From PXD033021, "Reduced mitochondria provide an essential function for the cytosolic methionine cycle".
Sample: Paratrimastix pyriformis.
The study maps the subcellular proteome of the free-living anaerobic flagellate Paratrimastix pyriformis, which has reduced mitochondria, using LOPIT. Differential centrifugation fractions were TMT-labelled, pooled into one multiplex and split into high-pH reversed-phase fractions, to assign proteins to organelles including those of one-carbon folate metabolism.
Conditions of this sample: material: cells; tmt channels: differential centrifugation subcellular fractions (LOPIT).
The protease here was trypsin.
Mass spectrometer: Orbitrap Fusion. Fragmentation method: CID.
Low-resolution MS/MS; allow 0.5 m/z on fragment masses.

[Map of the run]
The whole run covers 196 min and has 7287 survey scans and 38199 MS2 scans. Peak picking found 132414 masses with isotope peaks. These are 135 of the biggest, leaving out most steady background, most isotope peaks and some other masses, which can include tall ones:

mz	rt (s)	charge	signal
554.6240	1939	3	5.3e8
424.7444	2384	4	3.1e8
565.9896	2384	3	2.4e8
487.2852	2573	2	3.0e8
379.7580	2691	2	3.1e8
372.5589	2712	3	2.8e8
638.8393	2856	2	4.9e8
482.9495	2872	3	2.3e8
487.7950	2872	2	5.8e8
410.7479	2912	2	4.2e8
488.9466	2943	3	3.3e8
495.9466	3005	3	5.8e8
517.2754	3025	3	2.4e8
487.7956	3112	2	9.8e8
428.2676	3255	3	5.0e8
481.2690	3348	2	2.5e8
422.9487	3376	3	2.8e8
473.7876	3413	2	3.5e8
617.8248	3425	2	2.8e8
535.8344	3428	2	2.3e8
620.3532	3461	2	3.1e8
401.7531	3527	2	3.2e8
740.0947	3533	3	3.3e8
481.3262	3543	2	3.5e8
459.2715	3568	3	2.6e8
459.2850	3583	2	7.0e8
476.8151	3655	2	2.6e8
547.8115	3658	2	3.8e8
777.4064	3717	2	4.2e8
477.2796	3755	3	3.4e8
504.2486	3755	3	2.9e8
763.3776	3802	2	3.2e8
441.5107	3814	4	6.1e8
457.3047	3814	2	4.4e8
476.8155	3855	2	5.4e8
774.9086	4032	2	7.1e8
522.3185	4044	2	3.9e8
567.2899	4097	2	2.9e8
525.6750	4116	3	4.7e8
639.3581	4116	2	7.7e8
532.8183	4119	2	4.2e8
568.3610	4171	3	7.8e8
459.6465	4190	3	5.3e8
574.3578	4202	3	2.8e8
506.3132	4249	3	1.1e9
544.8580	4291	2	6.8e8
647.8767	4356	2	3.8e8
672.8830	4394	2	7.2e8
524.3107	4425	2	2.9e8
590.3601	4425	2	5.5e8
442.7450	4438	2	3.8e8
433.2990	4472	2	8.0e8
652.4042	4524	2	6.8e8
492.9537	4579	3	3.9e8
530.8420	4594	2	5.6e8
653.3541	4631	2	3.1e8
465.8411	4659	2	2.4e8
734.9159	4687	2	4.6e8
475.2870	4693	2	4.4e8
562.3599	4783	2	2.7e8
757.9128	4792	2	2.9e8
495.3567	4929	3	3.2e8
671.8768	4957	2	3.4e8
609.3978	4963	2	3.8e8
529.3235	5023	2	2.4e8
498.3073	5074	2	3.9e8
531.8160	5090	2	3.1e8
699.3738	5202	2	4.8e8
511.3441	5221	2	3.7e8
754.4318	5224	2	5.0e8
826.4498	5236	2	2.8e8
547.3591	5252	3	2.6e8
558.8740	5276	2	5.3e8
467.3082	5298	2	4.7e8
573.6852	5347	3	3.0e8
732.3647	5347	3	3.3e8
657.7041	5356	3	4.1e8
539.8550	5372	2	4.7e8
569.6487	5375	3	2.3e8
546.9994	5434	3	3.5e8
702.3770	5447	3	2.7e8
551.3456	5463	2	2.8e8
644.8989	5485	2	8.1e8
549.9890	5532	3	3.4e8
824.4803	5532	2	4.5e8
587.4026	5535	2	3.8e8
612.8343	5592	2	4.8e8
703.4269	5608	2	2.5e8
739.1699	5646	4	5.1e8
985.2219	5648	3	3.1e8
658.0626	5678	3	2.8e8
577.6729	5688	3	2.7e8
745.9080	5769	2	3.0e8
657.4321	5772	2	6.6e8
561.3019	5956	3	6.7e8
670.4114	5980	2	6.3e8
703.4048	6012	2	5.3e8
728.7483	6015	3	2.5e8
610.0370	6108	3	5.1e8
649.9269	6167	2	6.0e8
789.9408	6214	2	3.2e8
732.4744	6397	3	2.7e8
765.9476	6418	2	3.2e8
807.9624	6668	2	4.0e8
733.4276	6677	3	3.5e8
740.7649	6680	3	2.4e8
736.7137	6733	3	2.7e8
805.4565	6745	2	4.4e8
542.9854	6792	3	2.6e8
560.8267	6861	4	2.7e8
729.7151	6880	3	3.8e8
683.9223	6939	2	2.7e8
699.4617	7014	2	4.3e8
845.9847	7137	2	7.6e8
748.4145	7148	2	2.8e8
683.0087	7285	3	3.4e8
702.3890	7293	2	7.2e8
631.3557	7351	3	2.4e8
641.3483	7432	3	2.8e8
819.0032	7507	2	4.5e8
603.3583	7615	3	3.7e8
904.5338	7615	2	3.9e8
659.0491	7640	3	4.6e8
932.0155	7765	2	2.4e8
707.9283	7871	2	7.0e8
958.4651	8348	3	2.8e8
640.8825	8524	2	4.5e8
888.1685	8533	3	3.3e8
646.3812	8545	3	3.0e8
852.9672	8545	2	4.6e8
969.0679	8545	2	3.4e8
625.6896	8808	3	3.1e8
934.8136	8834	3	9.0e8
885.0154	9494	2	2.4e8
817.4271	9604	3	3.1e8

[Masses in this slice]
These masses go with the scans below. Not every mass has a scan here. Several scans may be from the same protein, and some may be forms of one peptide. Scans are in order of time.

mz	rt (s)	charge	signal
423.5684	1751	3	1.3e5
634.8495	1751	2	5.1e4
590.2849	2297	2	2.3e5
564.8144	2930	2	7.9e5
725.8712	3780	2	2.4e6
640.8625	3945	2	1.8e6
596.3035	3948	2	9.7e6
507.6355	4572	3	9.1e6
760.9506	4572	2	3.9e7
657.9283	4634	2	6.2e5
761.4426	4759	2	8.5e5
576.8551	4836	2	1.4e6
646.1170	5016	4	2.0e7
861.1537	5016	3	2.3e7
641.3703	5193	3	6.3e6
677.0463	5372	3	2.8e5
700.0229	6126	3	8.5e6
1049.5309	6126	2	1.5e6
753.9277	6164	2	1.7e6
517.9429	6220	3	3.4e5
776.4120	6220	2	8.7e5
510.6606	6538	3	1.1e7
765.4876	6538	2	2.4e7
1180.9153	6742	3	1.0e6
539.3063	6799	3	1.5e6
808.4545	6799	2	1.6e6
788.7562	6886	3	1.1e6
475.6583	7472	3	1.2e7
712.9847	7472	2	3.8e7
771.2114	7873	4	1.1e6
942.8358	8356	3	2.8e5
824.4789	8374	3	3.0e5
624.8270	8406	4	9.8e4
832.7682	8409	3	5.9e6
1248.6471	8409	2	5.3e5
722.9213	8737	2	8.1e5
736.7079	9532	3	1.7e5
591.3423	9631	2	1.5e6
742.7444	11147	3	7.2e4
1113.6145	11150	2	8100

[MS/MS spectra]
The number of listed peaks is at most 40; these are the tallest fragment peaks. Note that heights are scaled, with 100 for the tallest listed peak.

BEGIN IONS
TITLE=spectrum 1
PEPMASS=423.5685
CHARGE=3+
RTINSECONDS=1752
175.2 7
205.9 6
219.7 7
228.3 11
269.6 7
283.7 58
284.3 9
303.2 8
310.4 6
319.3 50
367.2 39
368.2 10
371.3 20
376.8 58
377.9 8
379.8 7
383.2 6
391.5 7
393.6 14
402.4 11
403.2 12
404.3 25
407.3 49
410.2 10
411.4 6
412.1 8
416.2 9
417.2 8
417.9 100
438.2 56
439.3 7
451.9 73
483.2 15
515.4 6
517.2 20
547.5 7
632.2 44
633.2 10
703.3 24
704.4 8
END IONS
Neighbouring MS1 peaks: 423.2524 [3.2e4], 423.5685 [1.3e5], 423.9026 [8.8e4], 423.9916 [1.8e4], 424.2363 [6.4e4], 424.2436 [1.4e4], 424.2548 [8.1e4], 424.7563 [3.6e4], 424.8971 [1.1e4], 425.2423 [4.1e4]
Match: (tmt)-AHQADITQR - secure
Protein: DUF2428 domain-containing protein (PAPYR_1217, A0ABQ8UUE0)
Fragment annotation:
  175.2 y1
  303.2 y2
  404.3 y3
  517.2 y4
  632.2 y5
  703.3 y6
  416.2 y7^2+
  438.2 b2
  219.7 b2^2+
  283.7 b3^2+
  319.3 b4^2+
  376.8 b5^2+
  410.2 a2
  439.3 b2 isotope
  633.2 y5 isotope
  704.4 y6 isotope

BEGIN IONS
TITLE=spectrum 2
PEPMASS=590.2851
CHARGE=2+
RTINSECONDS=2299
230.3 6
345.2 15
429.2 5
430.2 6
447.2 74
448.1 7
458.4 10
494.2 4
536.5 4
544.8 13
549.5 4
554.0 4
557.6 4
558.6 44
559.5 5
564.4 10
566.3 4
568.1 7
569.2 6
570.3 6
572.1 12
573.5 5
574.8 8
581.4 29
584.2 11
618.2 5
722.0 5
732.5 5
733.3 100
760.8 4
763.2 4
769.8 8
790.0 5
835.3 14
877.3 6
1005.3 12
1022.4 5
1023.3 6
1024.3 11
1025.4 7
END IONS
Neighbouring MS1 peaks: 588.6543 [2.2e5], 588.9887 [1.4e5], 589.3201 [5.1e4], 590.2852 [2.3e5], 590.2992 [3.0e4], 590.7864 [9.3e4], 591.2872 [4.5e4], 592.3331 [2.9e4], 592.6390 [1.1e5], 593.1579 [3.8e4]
Match: (tmt)-DIC(cam)DGSQR - secure
Protein: Mhck ef2 kinase domain family protein (PAPYR_2637, A0ABQ8UPS9)
Fragment annotation:
  447.2 y4
  835.3 y7
  345.2 b1
  458.4 b2
  618.2 b3
  733.3 b4
  877.3 b6
  1005.3 b7
  429.2 y4-18
  581.4 precursor-18^2+
  448.1 y4 isotope

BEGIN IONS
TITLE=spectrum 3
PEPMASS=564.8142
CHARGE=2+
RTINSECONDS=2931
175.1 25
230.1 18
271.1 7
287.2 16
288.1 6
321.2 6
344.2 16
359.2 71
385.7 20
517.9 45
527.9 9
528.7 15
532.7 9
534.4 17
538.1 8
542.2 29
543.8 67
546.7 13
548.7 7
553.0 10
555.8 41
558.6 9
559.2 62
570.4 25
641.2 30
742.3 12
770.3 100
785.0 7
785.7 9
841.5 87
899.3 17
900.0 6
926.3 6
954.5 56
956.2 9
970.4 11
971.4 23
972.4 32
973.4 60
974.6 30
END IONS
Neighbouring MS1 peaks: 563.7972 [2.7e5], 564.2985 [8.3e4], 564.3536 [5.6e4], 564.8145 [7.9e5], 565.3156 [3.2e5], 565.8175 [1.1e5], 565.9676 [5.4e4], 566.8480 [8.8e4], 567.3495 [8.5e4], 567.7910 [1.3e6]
Match: (tmt)-GGPEAEALR - secure
Protein: DUF2428 domain-containing protein (PAPYR_1217, A0ABQ8UUE0)
Fragment annotation:
  175.1 y1
  359.2 y3
  559.2 y5
  287.2 b1
  344.2 b2
  570.4 b4
  641.2 b5
  770.3 b6
  841.5 b7
  954.5 b8
  742.3 a6
  542.2 y5-17 or a4
  555.8 precursor-18^2+

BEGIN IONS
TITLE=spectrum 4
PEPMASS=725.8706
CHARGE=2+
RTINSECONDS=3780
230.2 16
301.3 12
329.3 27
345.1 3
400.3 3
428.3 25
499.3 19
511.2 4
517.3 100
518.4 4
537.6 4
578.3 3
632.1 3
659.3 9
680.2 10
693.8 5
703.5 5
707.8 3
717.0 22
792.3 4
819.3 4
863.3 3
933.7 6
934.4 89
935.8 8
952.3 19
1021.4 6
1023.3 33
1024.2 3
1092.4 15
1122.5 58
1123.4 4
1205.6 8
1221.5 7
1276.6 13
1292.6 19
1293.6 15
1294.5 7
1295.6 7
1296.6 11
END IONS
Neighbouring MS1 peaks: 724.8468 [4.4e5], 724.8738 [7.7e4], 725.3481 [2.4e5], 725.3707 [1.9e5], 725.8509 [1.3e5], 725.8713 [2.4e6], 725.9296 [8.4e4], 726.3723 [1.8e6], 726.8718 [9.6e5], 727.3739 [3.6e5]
Match: (tmt)-VVAC(cam)C(cam)DSAIAR - secure
Protein: Phosphoenolpyruvate synthase (PAPYR_7372, A0ABQ8UFK7)
Fragment annotation:
  517.3 y5
  792.3 y7
  952.3 y8
  1023.3 y9
  1122.5 y10
  329.3 b1
  428.3 b2
  499.3 b3
  659.3 b4
  819.3 b5
  934.4 b6
  1021.4 b7
  1092.4 b8
  1205.6 b9
  1276.6 b10
  301.3 a1
  400.3 a2
  717.0 precursor-18^2+
  518.4 y5 isotope
  1024.2 y9 isotope
  1123.4 y10 isotope

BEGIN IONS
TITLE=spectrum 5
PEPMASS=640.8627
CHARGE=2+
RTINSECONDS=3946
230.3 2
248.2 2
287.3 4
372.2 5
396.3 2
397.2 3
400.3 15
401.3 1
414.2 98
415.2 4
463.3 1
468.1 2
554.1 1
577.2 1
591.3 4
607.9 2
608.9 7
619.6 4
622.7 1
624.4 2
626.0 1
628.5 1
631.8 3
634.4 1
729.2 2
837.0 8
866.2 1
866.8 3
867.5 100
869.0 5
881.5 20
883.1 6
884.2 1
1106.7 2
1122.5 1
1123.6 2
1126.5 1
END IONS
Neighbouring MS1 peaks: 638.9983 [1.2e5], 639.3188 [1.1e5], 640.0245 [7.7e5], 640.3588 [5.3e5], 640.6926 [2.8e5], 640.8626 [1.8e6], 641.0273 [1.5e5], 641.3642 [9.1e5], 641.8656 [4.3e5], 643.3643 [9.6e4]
Match: (tmt)-GLPGPTDPAAR - secure
Protein: Phosphoenolpyruvate synthase (PAPYR_7372, A0ABQ8UFK7)
Fragment annotation:
  414.2 y4
  881.5 y9
  287.3 b1
  400.3 b2
  867.5 b7
  1106.7 b10
  397.2 y4-17
  372.2 a2
  631.8 precursor-18^2+
  401.3 b2 isotope
  415.2 y4 isotope

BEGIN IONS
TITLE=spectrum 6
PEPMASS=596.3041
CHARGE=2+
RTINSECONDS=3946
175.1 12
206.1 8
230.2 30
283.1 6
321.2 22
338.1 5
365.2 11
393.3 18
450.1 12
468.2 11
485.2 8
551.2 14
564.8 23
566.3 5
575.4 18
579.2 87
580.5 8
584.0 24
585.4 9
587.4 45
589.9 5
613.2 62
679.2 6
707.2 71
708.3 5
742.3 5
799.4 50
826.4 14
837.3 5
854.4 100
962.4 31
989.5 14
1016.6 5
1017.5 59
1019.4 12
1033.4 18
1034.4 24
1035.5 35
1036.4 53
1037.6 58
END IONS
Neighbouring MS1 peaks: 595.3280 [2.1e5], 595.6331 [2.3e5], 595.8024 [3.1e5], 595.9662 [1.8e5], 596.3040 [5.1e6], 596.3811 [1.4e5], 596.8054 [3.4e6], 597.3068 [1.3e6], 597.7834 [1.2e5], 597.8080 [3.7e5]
Match: (tmt)-YGEQFYR - secure
Protein: Acetyltransferase (PAPYR_2713, A0ABQ8URC8)
Fragment annotation:
  175.1 y1
  338.1 y2
  485.2 y3
  613.2 y4
  742.3 y5
  799.4 y6
  393.3 b1
  450.1 b2
  579.2 b3
  707.2 b4
  854.4 b5
  1017.5 b6
  321.2 y2-17
  468.2 y3-17
  837.3 b5-17
  365.2 a1
  551.2 a3
  826.4 a5
  989.5 a6
  587.4 precursor-18^2+
  708.3 b4 isotope

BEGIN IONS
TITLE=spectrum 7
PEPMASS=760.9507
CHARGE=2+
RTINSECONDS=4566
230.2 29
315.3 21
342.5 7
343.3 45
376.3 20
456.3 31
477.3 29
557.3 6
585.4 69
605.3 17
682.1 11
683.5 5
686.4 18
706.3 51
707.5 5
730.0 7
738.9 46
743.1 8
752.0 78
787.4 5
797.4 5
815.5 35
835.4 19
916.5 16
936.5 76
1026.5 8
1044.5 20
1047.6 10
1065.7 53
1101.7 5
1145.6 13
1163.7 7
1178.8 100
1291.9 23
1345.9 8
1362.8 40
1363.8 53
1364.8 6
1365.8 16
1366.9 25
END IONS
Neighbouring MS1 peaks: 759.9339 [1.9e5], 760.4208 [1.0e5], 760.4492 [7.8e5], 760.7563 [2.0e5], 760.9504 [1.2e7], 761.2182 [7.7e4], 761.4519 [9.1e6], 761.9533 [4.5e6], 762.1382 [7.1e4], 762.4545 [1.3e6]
Match: (tmt)-ILETETQTK(tmt) - secure
Protein: Ras-related protein Rab (PAPYR_3083, A0ABQ8UNR5)
Fragment annotation:
  376.3 y1
  477.3 y2
  605.3 y3
  706.3 y4
  835.4 y5
  936.5 y6
  1065.7 y7
  1178.8 y8
  343.3 b1
  456.3 b2
  585.4 b3
  686.4 b4
  815.5 b5
  916.5 b6
  1044.5 b7
  1145.6 b8
  1047.6 y7-18
  797.4 b5-18
  1026.5 b7-18
  315.3 a1
  557.3 a3
  787.4 a5
  752.0 precursor-18^2+
  707.5 y4 isotope

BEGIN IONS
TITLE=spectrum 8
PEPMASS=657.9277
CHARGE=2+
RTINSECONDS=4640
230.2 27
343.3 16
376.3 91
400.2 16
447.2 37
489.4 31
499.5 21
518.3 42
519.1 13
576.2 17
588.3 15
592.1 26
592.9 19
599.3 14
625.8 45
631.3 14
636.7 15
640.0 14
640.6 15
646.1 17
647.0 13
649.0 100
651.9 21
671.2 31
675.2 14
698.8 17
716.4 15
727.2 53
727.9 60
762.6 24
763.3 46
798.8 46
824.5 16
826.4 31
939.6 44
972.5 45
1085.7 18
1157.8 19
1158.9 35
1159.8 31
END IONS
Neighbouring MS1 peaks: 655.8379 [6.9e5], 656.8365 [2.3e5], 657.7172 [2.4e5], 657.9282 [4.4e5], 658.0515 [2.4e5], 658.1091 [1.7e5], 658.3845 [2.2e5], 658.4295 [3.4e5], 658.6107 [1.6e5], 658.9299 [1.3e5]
Match: (tmt)-LGAQQVIK(tmt) - secure
Protein: peptidylprolyl isomerase (PAPYR_3706, A0ABQ8UNC5)
Fragment annotation:
  376.3 y1
  489.4 y2
  588.3 y3
  716.4 y4
  972.5 y7
  343.3 b1
  400.2 b2
  599.3 b4
  727.2 b5
  826.4 b6
  939.6 b7
  649.0 precursor-18^2+

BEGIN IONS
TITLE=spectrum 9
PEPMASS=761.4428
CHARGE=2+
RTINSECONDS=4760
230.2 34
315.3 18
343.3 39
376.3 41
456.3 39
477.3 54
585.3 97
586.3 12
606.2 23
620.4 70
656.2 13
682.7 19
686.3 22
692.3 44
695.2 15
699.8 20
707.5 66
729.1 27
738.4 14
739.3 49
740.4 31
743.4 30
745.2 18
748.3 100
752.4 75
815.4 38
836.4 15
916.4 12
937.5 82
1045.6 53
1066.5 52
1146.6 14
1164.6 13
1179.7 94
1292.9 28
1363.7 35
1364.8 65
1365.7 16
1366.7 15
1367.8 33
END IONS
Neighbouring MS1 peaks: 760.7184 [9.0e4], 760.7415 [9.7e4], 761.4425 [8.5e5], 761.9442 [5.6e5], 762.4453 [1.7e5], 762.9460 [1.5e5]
Compared with scan 7, this peptide measures about 0.98 Da heavier. Recurring here: that scan's b1, b2, b3, b4, b5, b6, y1 and y2.
Match: (tmt)-ILETETQ(deam)TK(tmt) - secure
Protein: Ras-related protein Rab (PAPYR_3083, A0ABQ8UNR5)
Fragment annotation:
  376.3 y1
  477.3 y2
  606.2 y3
  707.5 y4
  836.4 y5
  937.5 y6
  1066.5 y7
  1179.7 y8
  343.3 b1
  456.3 b2
  585.3 b3
  686.3 b4
  815.4 b5
  916.4 b6
  1045.6 b7
  1146.6 b8
  315.3 a1
  752.4 precursor-18^2+
  586.3 b3 isotope

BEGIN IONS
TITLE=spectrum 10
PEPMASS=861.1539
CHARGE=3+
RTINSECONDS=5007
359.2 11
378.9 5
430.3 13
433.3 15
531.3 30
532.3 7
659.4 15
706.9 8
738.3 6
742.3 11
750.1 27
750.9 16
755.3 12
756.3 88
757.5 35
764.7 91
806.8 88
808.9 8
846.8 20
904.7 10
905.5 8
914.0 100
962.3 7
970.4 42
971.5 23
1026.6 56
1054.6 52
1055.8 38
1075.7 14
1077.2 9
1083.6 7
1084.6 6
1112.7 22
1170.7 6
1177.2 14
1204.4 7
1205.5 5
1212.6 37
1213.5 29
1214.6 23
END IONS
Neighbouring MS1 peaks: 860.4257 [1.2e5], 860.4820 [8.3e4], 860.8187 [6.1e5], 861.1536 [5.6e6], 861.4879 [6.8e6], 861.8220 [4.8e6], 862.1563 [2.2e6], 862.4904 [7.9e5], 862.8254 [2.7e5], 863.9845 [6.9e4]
Match: (tmt)-EATPNIDISK(tmt)PSNPPEGK(tmt) - secure
Protein: Ras-related protein Rab (PAPYR_3083, A0ABQ8UNR5)
Fragment annotation:
  433.3 y2
  659.4 y4
  756.3 y5
  378.9 y5^2+
  1054.6 y8
  706.9 y9^2+
  750.1 y10^2+
  806.8 y11^2+
  1026.6 y15^2+
  359.2 b1
  430.3 b2
  531.3 b3
  742.3 b5
  970.4 b7
  1083.6 b8
  1170.7 b9
  764.7 b10^2+
  962.3 b14^2+
  738.3 y5-18
  904.7 b13-18^2+
  532.3 b3 isotope
  971.5 b7 isotope
  1055.8 y8 isotope

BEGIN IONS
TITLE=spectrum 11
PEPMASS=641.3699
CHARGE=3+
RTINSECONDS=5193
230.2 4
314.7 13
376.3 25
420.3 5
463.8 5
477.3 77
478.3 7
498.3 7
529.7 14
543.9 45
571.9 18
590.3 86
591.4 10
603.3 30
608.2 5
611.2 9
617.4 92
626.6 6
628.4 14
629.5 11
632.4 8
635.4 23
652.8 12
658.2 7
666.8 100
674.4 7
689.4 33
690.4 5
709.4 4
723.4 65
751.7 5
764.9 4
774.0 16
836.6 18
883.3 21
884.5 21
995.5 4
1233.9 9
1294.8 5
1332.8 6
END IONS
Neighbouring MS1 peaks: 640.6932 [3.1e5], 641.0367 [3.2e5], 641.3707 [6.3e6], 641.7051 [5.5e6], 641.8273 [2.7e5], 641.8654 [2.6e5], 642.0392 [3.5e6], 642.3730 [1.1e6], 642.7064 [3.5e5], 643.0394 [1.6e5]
Match: (tmt)-RLEPNSC(cam)FVLTK(tmt) - secure
Protein: Acetyltransferase (PAPYR_2713, A0ABQ8URC8)
Fragment annotation:
  376.3 y1
  477.3 y2
  590.3 y3
  689.4 y4
  836.6 y5
  1294.8 y9
  628.4 b3
  314.7 b3^2+
  420.3 b5^2+
  463.8 b6^2+
  543.9 b7^2+
  617.4 b8^2+
  1332.8 b9
  666.8 b9^2+
  723.4 b10^2+
  774.0 b11^2+
  611.2 b3-17
  608.2 b8-18^2+
  764.9 b11-18^2+
  635.4 precursor-18^3+
  478.3 y2 isotope
  591.4 y3 isotope
  690.4 y4 isotope

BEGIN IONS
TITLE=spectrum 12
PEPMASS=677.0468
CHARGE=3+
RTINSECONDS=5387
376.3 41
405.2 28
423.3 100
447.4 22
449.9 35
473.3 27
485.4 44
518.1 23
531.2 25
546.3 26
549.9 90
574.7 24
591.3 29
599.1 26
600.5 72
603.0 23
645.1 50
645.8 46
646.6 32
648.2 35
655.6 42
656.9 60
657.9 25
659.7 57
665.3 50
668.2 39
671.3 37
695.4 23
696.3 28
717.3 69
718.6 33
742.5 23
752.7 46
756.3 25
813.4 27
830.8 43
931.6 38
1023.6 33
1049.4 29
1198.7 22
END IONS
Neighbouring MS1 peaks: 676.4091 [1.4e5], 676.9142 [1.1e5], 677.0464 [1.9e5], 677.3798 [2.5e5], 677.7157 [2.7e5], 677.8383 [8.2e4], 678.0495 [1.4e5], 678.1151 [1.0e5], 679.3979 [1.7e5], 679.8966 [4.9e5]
Match: (tmt)-RLEAAQAETLAQLTER - probable
Protein: DUF2428 domain-containing protein (PAPYR_1217, A0ABQ8UUE0)
Fragment annotation:
  405.2 y3
  518.1 y4
  717.3 y6
  931.6 y8
  531.2 y9^2+
  449.9 b6^2+
  485.4 b7^2+
  549.9 b8^2+
  656.9 b10^2+
  756.3 b12^2+
  591.3 b9-18^2+
  742.5 a5
  600.5 a3 or b9^2+
  671.3 precursor-18^3+

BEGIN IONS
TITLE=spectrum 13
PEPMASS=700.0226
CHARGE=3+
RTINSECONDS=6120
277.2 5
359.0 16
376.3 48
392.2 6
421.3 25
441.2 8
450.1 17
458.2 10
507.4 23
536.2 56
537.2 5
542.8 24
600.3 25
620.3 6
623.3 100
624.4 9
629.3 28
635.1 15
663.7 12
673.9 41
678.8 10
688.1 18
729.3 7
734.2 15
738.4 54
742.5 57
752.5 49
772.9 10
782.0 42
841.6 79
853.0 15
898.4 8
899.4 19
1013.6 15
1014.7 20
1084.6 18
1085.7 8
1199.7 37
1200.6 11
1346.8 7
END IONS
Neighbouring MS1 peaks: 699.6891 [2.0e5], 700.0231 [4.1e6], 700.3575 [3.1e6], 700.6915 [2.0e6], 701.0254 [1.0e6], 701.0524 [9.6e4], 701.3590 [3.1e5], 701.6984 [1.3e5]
Match: (tmt)-VGDQIVGDADFESC(cam)K(tmt) - secure
Protein: Bifunctional protein FolD (PAPYR_2026, A0ABQ8UQM9)
Fragment annotation:
  376.3 y1
  536.2 y2
  623.3 y3
  752.5 y4
  899.4 y5
  1014.7 y6
  678.8 y10^2+
  742.5 b5
  841.6 b6
  421.3 b6^2+
  898.4 b7
  1013.6 b8
  507.4 b8^2+
  1084.6 b9
  542.8 b9^2+
  1199.7 b10
  600.3 b10^2+
  1346.8 b11
  673.9 b11^2+
  738.4 b12^2+
  782.0 b13^2+
  620.3 y9-18^2+
  729.3 b12-18^2+
  772.9 b13-18^2+
  853.0 b14-18^2+
  450.1 b7^2+ or y5^2+
  629.3 b4 or y9^2+
  537.2 y2 isotope
  624.4 y3 isotope
  1085.7 b9 isotope

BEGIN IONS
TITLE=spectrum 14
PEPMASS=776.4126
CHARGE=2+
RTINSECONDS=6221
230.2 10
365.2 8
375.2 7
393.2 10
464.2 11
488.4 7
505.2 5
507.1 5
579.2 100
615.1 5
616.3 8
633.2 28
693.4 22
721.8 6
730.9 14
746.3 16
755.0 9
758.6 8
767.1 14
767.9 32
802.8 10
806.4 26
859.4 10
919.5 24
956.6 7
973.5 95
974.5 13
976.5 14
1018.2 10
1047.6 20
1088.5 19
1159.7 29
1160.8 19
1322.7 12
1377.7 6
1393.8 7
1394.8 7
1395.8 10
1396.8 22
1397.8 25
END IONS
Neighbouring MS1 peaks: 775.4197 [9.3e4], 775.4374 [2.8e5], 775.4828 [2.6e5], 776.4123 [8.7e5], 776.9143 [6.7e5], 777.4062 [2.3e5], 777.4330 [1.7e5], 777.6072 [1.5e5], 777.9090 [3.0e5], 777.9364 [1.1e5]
Match: (tmt)-YADNLIGAIGC(cam)R - secure
Protein: Acetyltransferase (PAPYR_2713, A0ABQ8URC8)
Fragment annotation:
  505.2 y4
  633.2 y6
  746.3 y7
  859.4 y8
  973.5 y9
  1088.5 y10
  1159.7 y11
  393.2 b1
  464.2 b2
  579.2 b3
  693.4 b4
  806.4 b5
  919.5 b6
  976.5 b7
  1047.6 b8
  1377.7 b11
  375.2 y3-17
  616.3 y6-17
  956.6 y9-17
  365.2 a1
  767.9 precursor-18^2+
  974.5 y9 isotope
  1160.8 y11 isotope

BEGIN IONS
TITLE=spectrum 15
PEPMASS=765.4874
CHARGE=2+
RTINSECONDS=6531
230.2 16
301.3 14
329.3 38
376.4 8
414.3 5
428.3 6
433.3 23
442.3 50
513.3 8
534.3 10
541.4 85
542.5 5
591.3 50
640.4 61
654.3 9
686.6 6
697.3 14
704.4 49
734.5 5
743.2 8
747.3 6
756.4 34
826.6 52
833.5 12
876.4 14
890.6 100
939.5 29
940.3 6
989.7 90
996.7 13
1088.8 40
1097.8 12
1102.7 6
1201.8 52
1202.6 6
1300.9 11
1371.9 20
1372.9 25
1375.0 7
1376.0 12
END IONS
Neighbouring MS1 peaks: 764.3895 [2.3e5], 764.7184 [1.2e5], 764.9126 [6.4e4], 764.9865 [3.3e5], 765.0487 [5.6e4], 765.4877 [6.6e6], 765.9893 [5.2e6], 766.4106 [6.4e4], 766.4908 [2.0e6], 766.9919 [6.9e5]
Match: (tmt)-VLVVGELGTGK(tmt) - secure
Protein: Ras-related protein Rab (PAPYR_3083, A0ABQ8UNR5)
Fragment annotation:
  376.4 y1
  433.3 y2
  534.3 y3
  591.3 y4
  704.4 y5
  833.5 y6
  890.6 y7
  989.7 y8
  1088.8 y9
  1201.8 y10
  329.3 b1
  442.3 b2
  541.4 b3
  640.4 b4
  697.3 b5
  826.6 b6
  939.5 b7
  996.7 b8
  1097.8 b9
  686.6 y5-18
  301.3 a1
  414.3 a2
  513.3 a3
  756.4 precursor-18^2+
  542.5 b3 isotope
  940.3 b7 isotope
  1202.6 y10 isotope

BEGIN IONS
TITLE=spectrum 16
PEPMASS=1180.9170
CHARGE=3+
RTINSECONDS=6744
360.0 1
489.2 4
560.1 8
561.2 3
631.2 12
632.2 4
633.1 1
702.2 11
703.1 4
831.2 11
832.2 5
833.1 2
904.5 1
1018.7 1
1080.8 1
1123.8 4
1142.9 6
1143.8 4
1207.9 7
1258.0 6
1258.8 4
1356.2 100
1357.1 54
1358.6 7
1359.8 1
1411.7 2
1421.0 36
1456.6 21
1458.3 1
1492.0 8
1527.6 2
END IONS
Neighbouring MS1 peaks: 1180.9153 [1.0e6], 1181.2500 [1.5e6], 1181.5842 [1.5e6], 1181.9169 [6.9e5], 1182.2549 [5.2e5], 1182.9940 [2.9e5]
Match: (ac)-MEGEAAAEPVTEPIVAEGEEGAGEEGEK(tmt)PK(tmt) - uncertain
Protein: RING-box protein 1a (PAPYR_12508, A0ABQ8U423), if the peptide is right
Fragment annotation:
  1142.9 y18^2+
  1258.0 y20^2+
  360.0 b3
  489.2 b4
  560.1 b5
  631.2 b6
  702.2 b7
  831.2 b8
  561.2 b5 isotope
  632.2 b6 isotope
  703.1 b7 isotope
  832.2 b8 isotope

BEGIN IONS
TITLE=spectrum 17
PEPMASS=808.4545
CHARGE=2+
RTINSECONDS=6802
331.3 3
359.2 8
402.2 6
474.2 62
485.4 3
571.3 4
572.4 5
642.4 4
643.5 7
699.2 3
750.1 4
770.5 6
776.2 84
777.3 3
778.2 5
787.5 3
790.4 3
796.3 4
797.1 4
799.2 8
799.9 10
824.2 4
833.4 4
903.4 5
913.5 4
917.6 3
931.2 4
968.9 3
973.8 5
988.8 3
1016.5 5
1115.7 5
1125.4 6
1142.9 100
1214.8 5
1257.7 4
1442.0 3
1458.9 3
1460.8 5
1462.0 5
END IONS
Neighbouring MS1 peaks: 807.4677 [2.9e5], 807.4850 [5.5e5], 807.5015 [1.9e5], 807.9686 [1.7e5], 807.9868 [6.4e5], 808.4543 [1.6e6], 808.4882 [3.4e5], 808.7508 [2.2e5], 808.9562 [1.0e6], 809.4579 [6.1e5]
Match: (tmt)-EDPQFGLVVLNR - secure
Protein: mRNA-decapping enzyme 1B (PAPYR_1239, A0ABQ8UTA5)
Fragment annotation:
  402.2 y3
  770.5 y7
  917.6 y8
  1257.7 y11
  359.2 b1
  474.2 b2
  571.3 b3
  903.4 b6
  1016.5 b7
  1115.7 b8
  1214.8 b9
  331.3 a1

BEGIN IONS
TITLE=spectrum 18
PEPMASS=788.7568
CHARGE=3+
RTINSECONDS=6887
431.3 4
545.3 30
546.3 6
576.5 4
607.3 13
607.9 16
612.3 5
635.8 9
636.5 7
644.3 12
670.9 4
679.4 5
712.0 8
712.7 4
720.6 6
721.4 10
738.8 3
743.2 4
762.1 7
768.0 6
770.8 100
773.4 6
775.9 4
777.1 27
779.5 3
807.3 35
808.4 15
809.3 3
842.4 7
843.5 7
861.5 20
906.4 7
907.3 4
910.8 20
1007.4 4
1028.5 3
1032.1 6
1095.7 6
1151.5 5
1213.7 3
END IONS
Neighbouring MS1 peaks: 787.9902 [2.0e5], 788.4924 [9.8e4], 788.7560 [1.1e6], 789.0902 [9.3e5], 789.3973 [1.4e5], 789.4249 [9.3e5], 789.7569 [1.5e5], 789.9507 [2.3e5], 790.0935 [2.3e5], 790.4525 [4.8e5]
Match: (tmt)-LVAVMVGENAGSTVYVNQQR - secure
Protein: Bifunctional protein FolD (PAPYR_2026, A0ABQ8UQM9)
Fragment annotation:
  431.3 y3
  545.3 y4
  644.3 y5
  807.3 y6
  906.4 y7
  1007.4 y8
  1151.5 y10
  842.4 b6
  1028.5 b8
  1213.7 b10
  607.3 b10^2+
  635.8 b11^2+
  679.4 b12^2+
  779.5 b14^2+
  910.8 b16^2+
  1095.7 b19^2+
  770.8 b14-18^2+
  546.3 y4 isotope
  808.4 y6 isotope
  907.3 y7 isotope

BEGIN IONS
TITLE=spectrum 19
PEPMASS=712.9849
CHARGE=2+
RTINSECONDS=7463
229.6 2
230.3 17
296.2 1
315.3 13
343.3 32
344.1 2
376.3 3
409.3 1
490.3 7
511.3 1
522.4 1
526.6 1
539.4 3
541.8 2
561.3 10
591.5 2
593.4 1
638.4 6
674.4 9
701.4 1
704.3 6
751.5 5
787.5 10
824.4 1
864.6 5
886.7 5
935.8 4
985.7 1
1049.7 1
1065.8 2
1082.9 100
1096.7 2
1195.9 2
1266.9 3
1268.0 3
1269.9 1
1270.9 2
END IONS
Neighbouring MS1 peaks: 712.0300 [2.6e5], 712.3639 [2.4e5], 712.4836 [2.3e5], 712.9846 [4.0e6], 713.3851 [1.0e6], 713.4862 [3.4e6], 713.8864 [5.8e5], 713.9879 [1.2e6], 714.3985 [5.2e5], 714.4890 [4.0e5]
Match: (tmt)-IPVVLLANK(tmt) - secure
Protein: Ras-related protein Rab (PAPYR_3083, A0ABQ8UNR5)
Fragment annotation:
  376.3 y1
  490.3 y2
  561.3 y3
  674.4 y4
  787.5 y5
  886.7 y6
  1082.9 y8
  541.8 y8^2+
  343.3 b1
  539.4 b3
  638.4 b4
  751.5 b5
  864.6 b6
  935.8 b7
  1049.7 b8
  1065.8 y8-17
  315.3 a1

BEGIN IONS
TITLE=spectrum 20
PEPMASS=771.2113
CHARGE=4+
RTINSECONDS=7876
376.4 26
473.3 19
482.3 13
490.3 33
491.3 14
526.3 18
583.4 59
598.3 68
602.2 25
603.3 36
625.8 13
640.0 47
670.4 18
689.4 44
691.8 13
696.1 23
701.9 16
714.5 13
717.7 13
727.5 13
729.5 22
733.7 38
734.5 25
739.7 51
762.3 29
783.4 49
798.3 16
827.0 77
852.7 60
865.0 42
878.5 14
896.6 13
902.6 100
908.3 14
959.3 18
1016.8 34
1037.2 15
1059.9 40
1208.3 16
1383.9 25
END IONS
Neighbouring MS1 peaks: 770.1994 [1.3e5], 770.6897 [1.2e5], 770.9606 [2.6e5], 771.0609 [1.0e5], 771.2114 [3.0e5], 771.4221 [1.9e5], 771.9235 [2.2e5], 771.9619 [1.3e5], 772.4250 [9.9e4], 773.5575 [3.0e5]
Match: (tmt)-EVVIVGHSDIVGK(tmt)PLTLMMLNK(tmt) isolated at M+1 - secure
Protein: Bifunctional protein FolD (PAPYR_2026, A0ABQ8UQM9)
Fragment annotation:
  376.4 y1
  490.3 y2
  603.3 y3
  852.7 y11^2+
  1059.9 y15^2+
  908.3 y21^3+
  670.4 b4
  482.3 b7^2+
  583.4 b9^2+
  640.0 b10^2+
  689.4 b11^2+
  717.7 b12^2+
  896.6 b13^2+
  598.3 b13^3+
  701.9 b16^3+
  739.7 b17^3+
  783.4 b18^3+
  827.0 b19^3+
  473.3 y2-17 or b7-18^2+
  491.3 y2 isotope

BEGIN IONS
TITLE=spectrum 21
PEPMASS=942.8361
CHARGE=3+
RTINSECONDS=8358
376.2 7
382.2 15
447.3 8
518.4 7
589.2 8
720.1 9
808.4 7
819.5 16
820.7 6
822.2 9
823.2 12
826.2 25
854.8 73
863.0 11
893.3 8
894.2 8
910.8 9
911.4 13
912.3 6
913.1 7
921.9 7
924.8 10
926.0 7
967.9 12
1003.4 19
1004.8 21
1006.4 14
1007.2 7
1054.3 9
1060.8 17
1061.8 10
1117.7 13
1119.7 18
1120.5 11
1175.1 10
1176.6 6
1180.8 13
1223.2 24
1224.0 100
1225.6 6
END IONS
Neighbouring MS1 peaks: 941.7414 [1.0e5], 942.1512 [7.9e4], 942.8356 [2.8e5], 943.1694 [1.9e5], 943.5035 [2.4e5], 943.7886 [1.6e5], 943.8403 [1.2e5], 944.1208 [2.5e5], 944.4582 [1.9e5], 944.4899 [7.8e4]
Match: no confident match

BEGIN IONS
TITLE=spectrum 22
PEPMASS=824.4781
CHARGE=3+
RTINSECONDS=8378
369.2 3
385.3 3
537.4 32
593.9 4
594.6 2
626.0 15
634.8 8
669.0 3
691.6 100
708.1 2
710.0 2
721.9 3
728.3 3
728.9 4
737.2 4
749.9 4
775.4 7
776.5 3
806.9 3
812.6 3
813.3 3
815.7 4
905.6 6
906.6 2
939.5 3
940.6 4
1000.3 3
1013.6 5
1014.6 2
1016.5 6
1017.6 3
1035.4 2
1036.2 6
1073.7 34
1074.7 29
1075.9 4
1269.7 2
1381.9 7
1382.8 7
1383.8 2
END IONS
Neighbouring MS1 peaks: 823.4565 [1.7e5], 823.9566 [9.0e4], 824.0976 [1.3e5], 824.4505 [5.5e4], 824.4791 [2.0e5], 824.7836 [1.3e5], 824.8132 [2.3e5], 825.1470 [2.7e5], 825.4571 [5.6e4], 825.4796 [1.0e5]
Match: not identified

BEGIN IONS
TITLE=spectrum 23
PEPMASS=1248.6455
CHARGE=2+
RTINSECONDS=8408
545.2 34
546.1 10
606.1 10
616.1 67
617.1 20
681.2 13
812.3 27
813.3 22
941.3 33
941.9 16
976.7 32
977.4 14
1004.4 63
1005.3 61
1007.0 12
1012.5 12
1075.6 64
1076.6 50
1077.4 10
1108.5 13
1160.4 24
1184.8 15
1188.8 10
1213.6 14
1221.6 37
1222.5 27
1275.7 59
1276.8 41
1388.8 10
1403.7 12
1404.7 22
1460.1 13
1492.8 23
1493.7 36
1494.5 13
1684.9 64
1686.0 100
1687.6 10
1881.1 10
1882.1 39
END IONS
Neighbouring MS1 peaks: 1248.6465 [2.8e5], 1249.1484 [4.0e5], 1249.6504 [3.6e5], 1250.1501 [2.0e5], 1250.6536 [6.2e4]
Match: (ac)-SSEQAAPVPGAAISLAPDDAVMK(tmt) - secure
Protein: peptidylprolyl isomerase (PAPYR_3706, A0ABQ8UNC5)
Fragment annotation:
  1004.4 y7
  1075.6 y8
  1188.8 y9
  1275.7 y10
  1388.8 y11
  1684.9 y15
  1881.1 y17
  941.3 y17^2+
  976.7 y18^2+
  1012.5 y19^2+
  545.2 b5
  616.1 b6
  812.3 b8
  1108.5 b12
  1221.6 b13
  1492.8 b16
  1403.7 b15-18
  1404.7 b15-17
  546.1 b5 isotope
  617.1 b6 isotope
  1076.6 y8 isotope
  1222.5 b13 isotope
  1276.8 y10 isotope

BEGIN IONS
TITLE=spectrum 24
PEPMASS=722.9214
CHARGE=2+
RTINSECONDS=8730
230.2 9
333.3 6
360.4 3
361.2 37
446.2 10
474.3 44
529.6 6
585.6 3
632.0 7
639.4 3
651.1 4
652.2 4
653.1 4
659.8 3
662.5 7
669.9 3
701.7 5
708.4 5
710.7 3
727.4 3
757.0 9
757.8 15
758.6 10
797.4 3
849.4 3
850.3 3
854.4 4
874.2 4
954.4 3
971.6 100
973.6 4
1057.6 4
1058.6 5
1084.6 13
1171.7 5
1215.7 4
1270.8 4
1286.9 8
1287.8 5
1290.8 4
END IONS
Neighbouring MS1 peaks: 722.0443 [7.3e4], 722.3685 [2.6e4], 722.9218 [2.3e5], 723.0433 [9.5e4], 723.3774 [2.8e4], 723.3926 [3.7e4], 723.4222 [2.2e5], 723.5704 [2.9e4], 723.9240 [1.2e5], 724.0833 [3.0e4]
Match: (tmt)-MIPPWFGIVR - secure
Protein: Phosphoenolpyruvate synthase (PAPYR_7372, A0ABQ8UFK7)
Fragment annotation:
  971.6 y8
  1084.6 y9
  361.2 b1
  474.3 b2
  854.4 b5
  1058.6 b7
  1171.7 b8
  1270.8 b9
  333.3 a1
  446.2 a2
  973.6 a6

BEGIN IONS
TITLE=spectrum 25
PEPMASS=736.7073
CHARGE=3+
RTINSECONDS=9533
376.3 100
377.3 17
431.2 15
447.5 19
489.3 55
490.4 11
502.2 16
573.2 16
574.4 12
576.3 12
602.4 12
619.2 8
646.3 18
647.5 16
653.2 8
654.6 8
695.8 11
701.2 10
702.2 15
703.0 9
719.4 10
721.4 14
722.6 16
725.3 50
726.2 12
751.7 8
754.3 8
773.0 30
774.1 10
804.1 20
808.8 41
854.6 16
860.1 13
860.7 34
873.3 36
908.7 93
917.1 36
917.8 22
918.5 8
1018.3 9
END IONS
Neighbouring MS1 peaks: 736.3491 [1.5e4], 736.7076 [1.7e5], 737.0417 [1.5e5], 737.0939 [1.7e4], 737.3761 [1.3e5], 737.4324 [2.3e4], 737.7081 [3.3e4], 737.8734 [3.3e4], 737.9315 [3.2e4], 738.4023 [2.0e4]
Match: (ac)-MEAGAAEGDNQVVEYLLK(tmt) - secure
Protein: Ras-related protein Rab (PAPYR_3083, A0ABQ8UNR5)
Fragment annotation:
  376.3 y1
  489.3 y2
  602.4 y3
  725.3 y10^2+
  1018.3 y17^2+
  431.2 b4
  502.2 b5
  573.2 b6
  702.2 b7
  722.6 b14^2+
  804.1 b15^2+
  860.7 b16^2+
  917.1 b17^2+
  377.3 y1 isotope
  490.4 y2 isotope

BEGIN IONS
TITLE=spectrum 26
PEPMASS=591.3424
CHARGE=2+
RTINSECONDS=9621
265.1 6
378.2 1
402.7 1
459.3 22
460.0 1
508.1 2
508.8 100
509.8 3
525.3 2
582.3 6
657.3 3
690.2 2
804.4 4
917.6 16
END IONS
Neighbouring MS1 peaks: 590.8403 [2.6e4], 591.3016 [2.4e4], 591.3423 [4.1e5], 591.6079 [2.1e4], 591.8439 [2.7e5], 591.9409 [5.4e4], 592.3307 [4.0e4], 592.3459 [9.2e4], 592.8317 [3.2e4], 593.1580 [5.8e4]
Match: (tmt)-EAVGAFIVF - probable
Protein: Ras-related protein Rab (PAPYR_3083, A0ABQ8UNR5)
Fragment annotation:
  265.1 y2
  378.2 y3
  525.3 y4
  657.3 b5
  804.4 b6
  917.6 b7
  582.3 precursor-18^2+

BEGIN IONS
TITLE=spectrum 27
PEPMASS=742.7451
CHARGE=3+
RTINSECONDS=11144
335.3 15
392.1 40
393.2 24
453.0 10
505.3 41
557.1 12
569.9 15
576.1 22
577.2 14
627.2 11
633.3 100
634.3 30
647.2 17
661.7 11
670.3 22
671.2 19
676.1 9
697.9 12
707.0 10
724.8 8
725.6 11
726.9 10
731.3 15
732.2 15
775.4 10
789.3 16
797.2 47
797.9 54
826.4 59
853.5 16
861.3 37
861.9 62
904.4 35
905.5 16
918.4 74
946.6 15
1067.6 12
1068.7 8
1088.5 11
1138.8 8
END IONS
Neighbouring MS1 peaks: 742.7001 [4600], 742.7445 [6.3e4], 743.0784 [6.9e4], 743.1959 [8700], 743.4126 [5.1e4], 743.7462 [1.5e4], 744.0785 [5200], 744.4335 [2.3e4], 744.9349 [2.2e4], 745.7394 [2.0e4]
Compared with scan 14, the neutral mass is about 674.40 Da heavier. The peaks in common include scan 14's y4, y6 and y10. Shifted by that mass: that scan's b1 to 1067.6 (b7 here), b2 to 1138.8 (b8 here).
Match: (tmt)-LTILAYYADNLIGAIGC(cam)R - secure
Protein: Acetyltransferase (PAPYR_2713, A0ABQ8URC8)
Fragment annotation:
  335.3 y2
  392.1 y3
  505.3 y4
  576.1 y5
  633.3 y6
  1088.5 y10
  661.7 y12^2+
  670.3 b4
  904.4 b6
  1067.6 b7
  1138.8 b8
  627.2 b9^2+
  797.9 b12^2+
  826.4 b13^2+
  861.9 b14^2+
  918.4 b15^2+
  946.6 b16^2+
  634.3 y6 isotope
  905.5 b6 isotope
  1068.7 b7 isotope

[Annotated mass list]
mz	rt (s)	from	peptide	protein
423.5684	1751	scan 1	(tmt)-AHQADITQR	DUF2428 domain-containing protein (A0ABQ8UUE0)
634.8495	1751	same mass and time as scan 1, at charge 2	(tmt)-AHQADITQR	DUF2428 domain-containing protein (A0ABQ8UUE0)
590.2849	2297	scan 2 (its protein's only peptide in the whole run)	(tmt)-DIC(cam)DGSQR	Mhck ef2 kinase domain family protein (A0ABQ8UPS9) (rests on one peptide)
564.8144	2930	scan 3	(tmt)-GGPEAEALR	DUF2428 domain-containing protein (A0ABQ8UUE0)
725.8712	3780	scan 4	(tmt)-VVAC(cam)C(cam)DSAIAR	Phosphoenolpyruvate synthase (A0ABQ8UFK7)
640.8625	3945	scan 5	(tmt)-GLPGPTDPAAR	Phosphoenolpyruvate synthase (A0ABQ8UFK7)
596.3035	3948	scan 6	(tmt)-YGEQFYR	Acetyltransferase (A0ABQ8URC8)
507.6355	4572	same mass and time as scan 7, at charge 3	(tmt)-ILETETQTK(tmt)	Ras-related protein Rab (A0ABQ8UNR5)
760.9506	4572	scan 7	(tmt)-ILETETQTK(tmt)	Ras-related protein Rab (A0ABQ8UNR5)
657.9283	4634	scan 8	(tmt)-LGAQQVIK(tmt)	peptidylprolyl isomerase (A0ABQ8UNC5)
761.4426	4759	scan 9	(tmt)-ILETETQ(deam)TK(tmt)	Ras-related protein Rab (A0ABQ8UNR5)
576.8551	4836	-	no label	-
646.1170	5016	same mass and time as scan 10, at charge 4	(tmt)-EATPNIDISK(tmt)PSNPPEGK(tmt)	Ras-related protein Rab (A0ABQ8UNR5)
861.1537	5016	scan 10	(tmt)-EATPNIDISK(tmt)PSNPPEGK(tmt)	Ras-related protein Rab (A0ABQ8UNR5)
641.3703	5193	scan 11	(tmt)-RLEPNSC(cam)FVLTK(tmt)	Acetyltransferase (A0ABQ8URC8)
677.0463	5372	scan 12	(tmt)-RLEAAQAETLAQLTER	DUF2428 domain-containing protein (A0ABQ8UUE0)
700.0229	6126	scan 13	(tmt)-VGDQIVGDADFESC(cam)K(tmt)	Bifunctional protein FolD (A0ABQ8UQM9)
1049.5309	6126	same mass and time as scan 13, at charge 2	(tmt)-VGDQIVGDADFESC(cam)K(tmt)	Bifunctional protein FolD (A0ABQ8UQM9)
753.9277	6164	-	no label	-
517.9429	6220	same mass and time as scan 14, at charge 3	(tmt)-YADNLIGAIGC(cam)R	Acetyltransferase (A0ABQ8URC8)
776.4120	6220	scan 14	(tmt)-YADNLIGAIGC(cam)R	Acetyltransferase (A0ABQ8URC8)
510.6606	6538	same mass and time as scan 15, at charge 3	(tmt)-VLVVGELGTGK(tmt)	Ras-related protein Rab (A0ABQ8UNR5)
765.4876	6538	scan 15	(tmt)-VLVVGELGTGK(tmt)	Ras-related protein Rab (A0ABQ8UNR5)
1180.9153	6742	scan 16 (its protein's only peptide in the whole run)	(ac)-MEGEAAAEPVTEPIVAEGEEGAGEEGEK(tmt)PK(tmt) (uncertain)	RING-box protein 1a (A0ABQ8U423), if the peptide is right (rests on one peptide)
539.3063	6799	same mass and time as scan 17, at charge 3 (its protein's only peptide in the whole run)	(tmt)-EDPQFGLVVLNR	mRNA-decapping enzyme 1B (A0ABQ8UTA5) (rests on one peptide)
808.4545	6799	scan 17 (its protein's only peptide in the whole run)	(tmt)-EDPQFGLVVLNR	mRNA-decapping enzyme 1B (A0ABQ8UTA5) (rests on one peptide)
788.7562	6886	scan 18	(tmt)-LVAVMVGENAGSTVYVNQQR	Bifunctional protein FolD (A0ABQ8UQM9)
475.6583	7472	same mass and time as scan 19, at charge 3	(tmt)-IPVVLLANK(tmt)	Ras-related protein Rab (A0ABQ8UNR5)
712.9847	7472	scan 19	(tmt)-IPVVLLANK(tmt)	Ras-related protein Rab (A0ABQ8UNR5)
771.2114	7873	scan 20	(tmt)-EVVIVGHSDIVGK(tmt)PLTLMMLNK(tmt) isolated at M+1	Bifunctional protein FolD (A0ABQ8UQM9)
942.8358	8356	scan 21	no label	-
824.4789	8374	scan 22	no label	-
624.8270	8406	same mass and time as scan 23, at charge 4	(ac)-SSEQAAPVPGAAISLAPDDAVMK(tmt)	peptidylprolyl isomerase (A0ABQ8UNC5)
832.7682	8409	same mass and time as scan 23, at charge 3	(ac)-SSEQAAPVPGAAISLAPDDAVMK(tmt)	peptidylprolyl isomerase (A0ABQ8UNC5)
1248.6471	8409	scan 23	(ac)-SSEQAAPVPGAAISLAPDDAVMK(tmt)	peptidylprolyl isomerase (A0ABQ8UNC5)
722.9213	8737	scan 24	(tmt)-MIPPWFGIVR	Phosphoenolpyruvate synthase (A0ABQ8UFK7)
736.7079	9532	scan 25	(ac)-MEAGAAEGDNQVVEYLLK(tmt)	Ras-related protein Rab (A0ABQ8UNR5)
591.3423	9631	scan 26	(tmt)-EAVGAFIVF	Ras-related protein Rab (A0ABQ8UNR5)
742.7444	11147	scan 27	(tmt)-LTILAYYADNLIGAIGC(cam)R	Acetyltransferase (A0ABQ8URC8)
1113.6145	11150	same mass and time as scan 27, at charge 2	(tmt)-LTILAYYADNLIGAIGC(cam)R	Acetyltransferase (A0ABQ8URC8)

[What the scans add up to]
- Scans 1, 3 and 12: 3 peptides of DUF2428 domain-containing protein (PAPYR_1217, A0ABQ8UUE0). These scans cover residues 935-943, 2366-2374 and 2597-2612 of its 3139 residues.
- Scans 4, 5 and 24: 3 peptides of Phosphoenolpyruvate synthase (PAPYR_7372, A0ABQ8UFK7). These scans cover residues 822-831 and 863-884 of its 2115 residues.
- Scans 6, 11, 14 and 27: 4 peptides of Acetyltransferase (PAPYR_2713, A0ABQ8URC8). These scans cover residues 54-60, 69-86 and 161-172 of its 205 residues.
- Scans 7, 9, 10, 15, 19, 25 and 26: 6 peptides of Ras-related protein Rab (PAPYR_3083, A0ABQ8UNR5). These scans cover residues 1-29, 89-97, 129-137, 184-192 and 199-216 of its 224 residues.
- Scans 8 and 23: 2 peptides of peptidylprolyl isomerase (PAPYR_3706, A0ABQ8UNC5). These scans cover residues 2-24 and 69-76 of its 385 residues.
- Scans 13, 18 and 20: 3 peptides of Bifunctional protein FolD (PAPYR_2026, A0ABQ8UQM9). These scans cover residues 50-69, 175-196 and 252-266 of its 300 residues.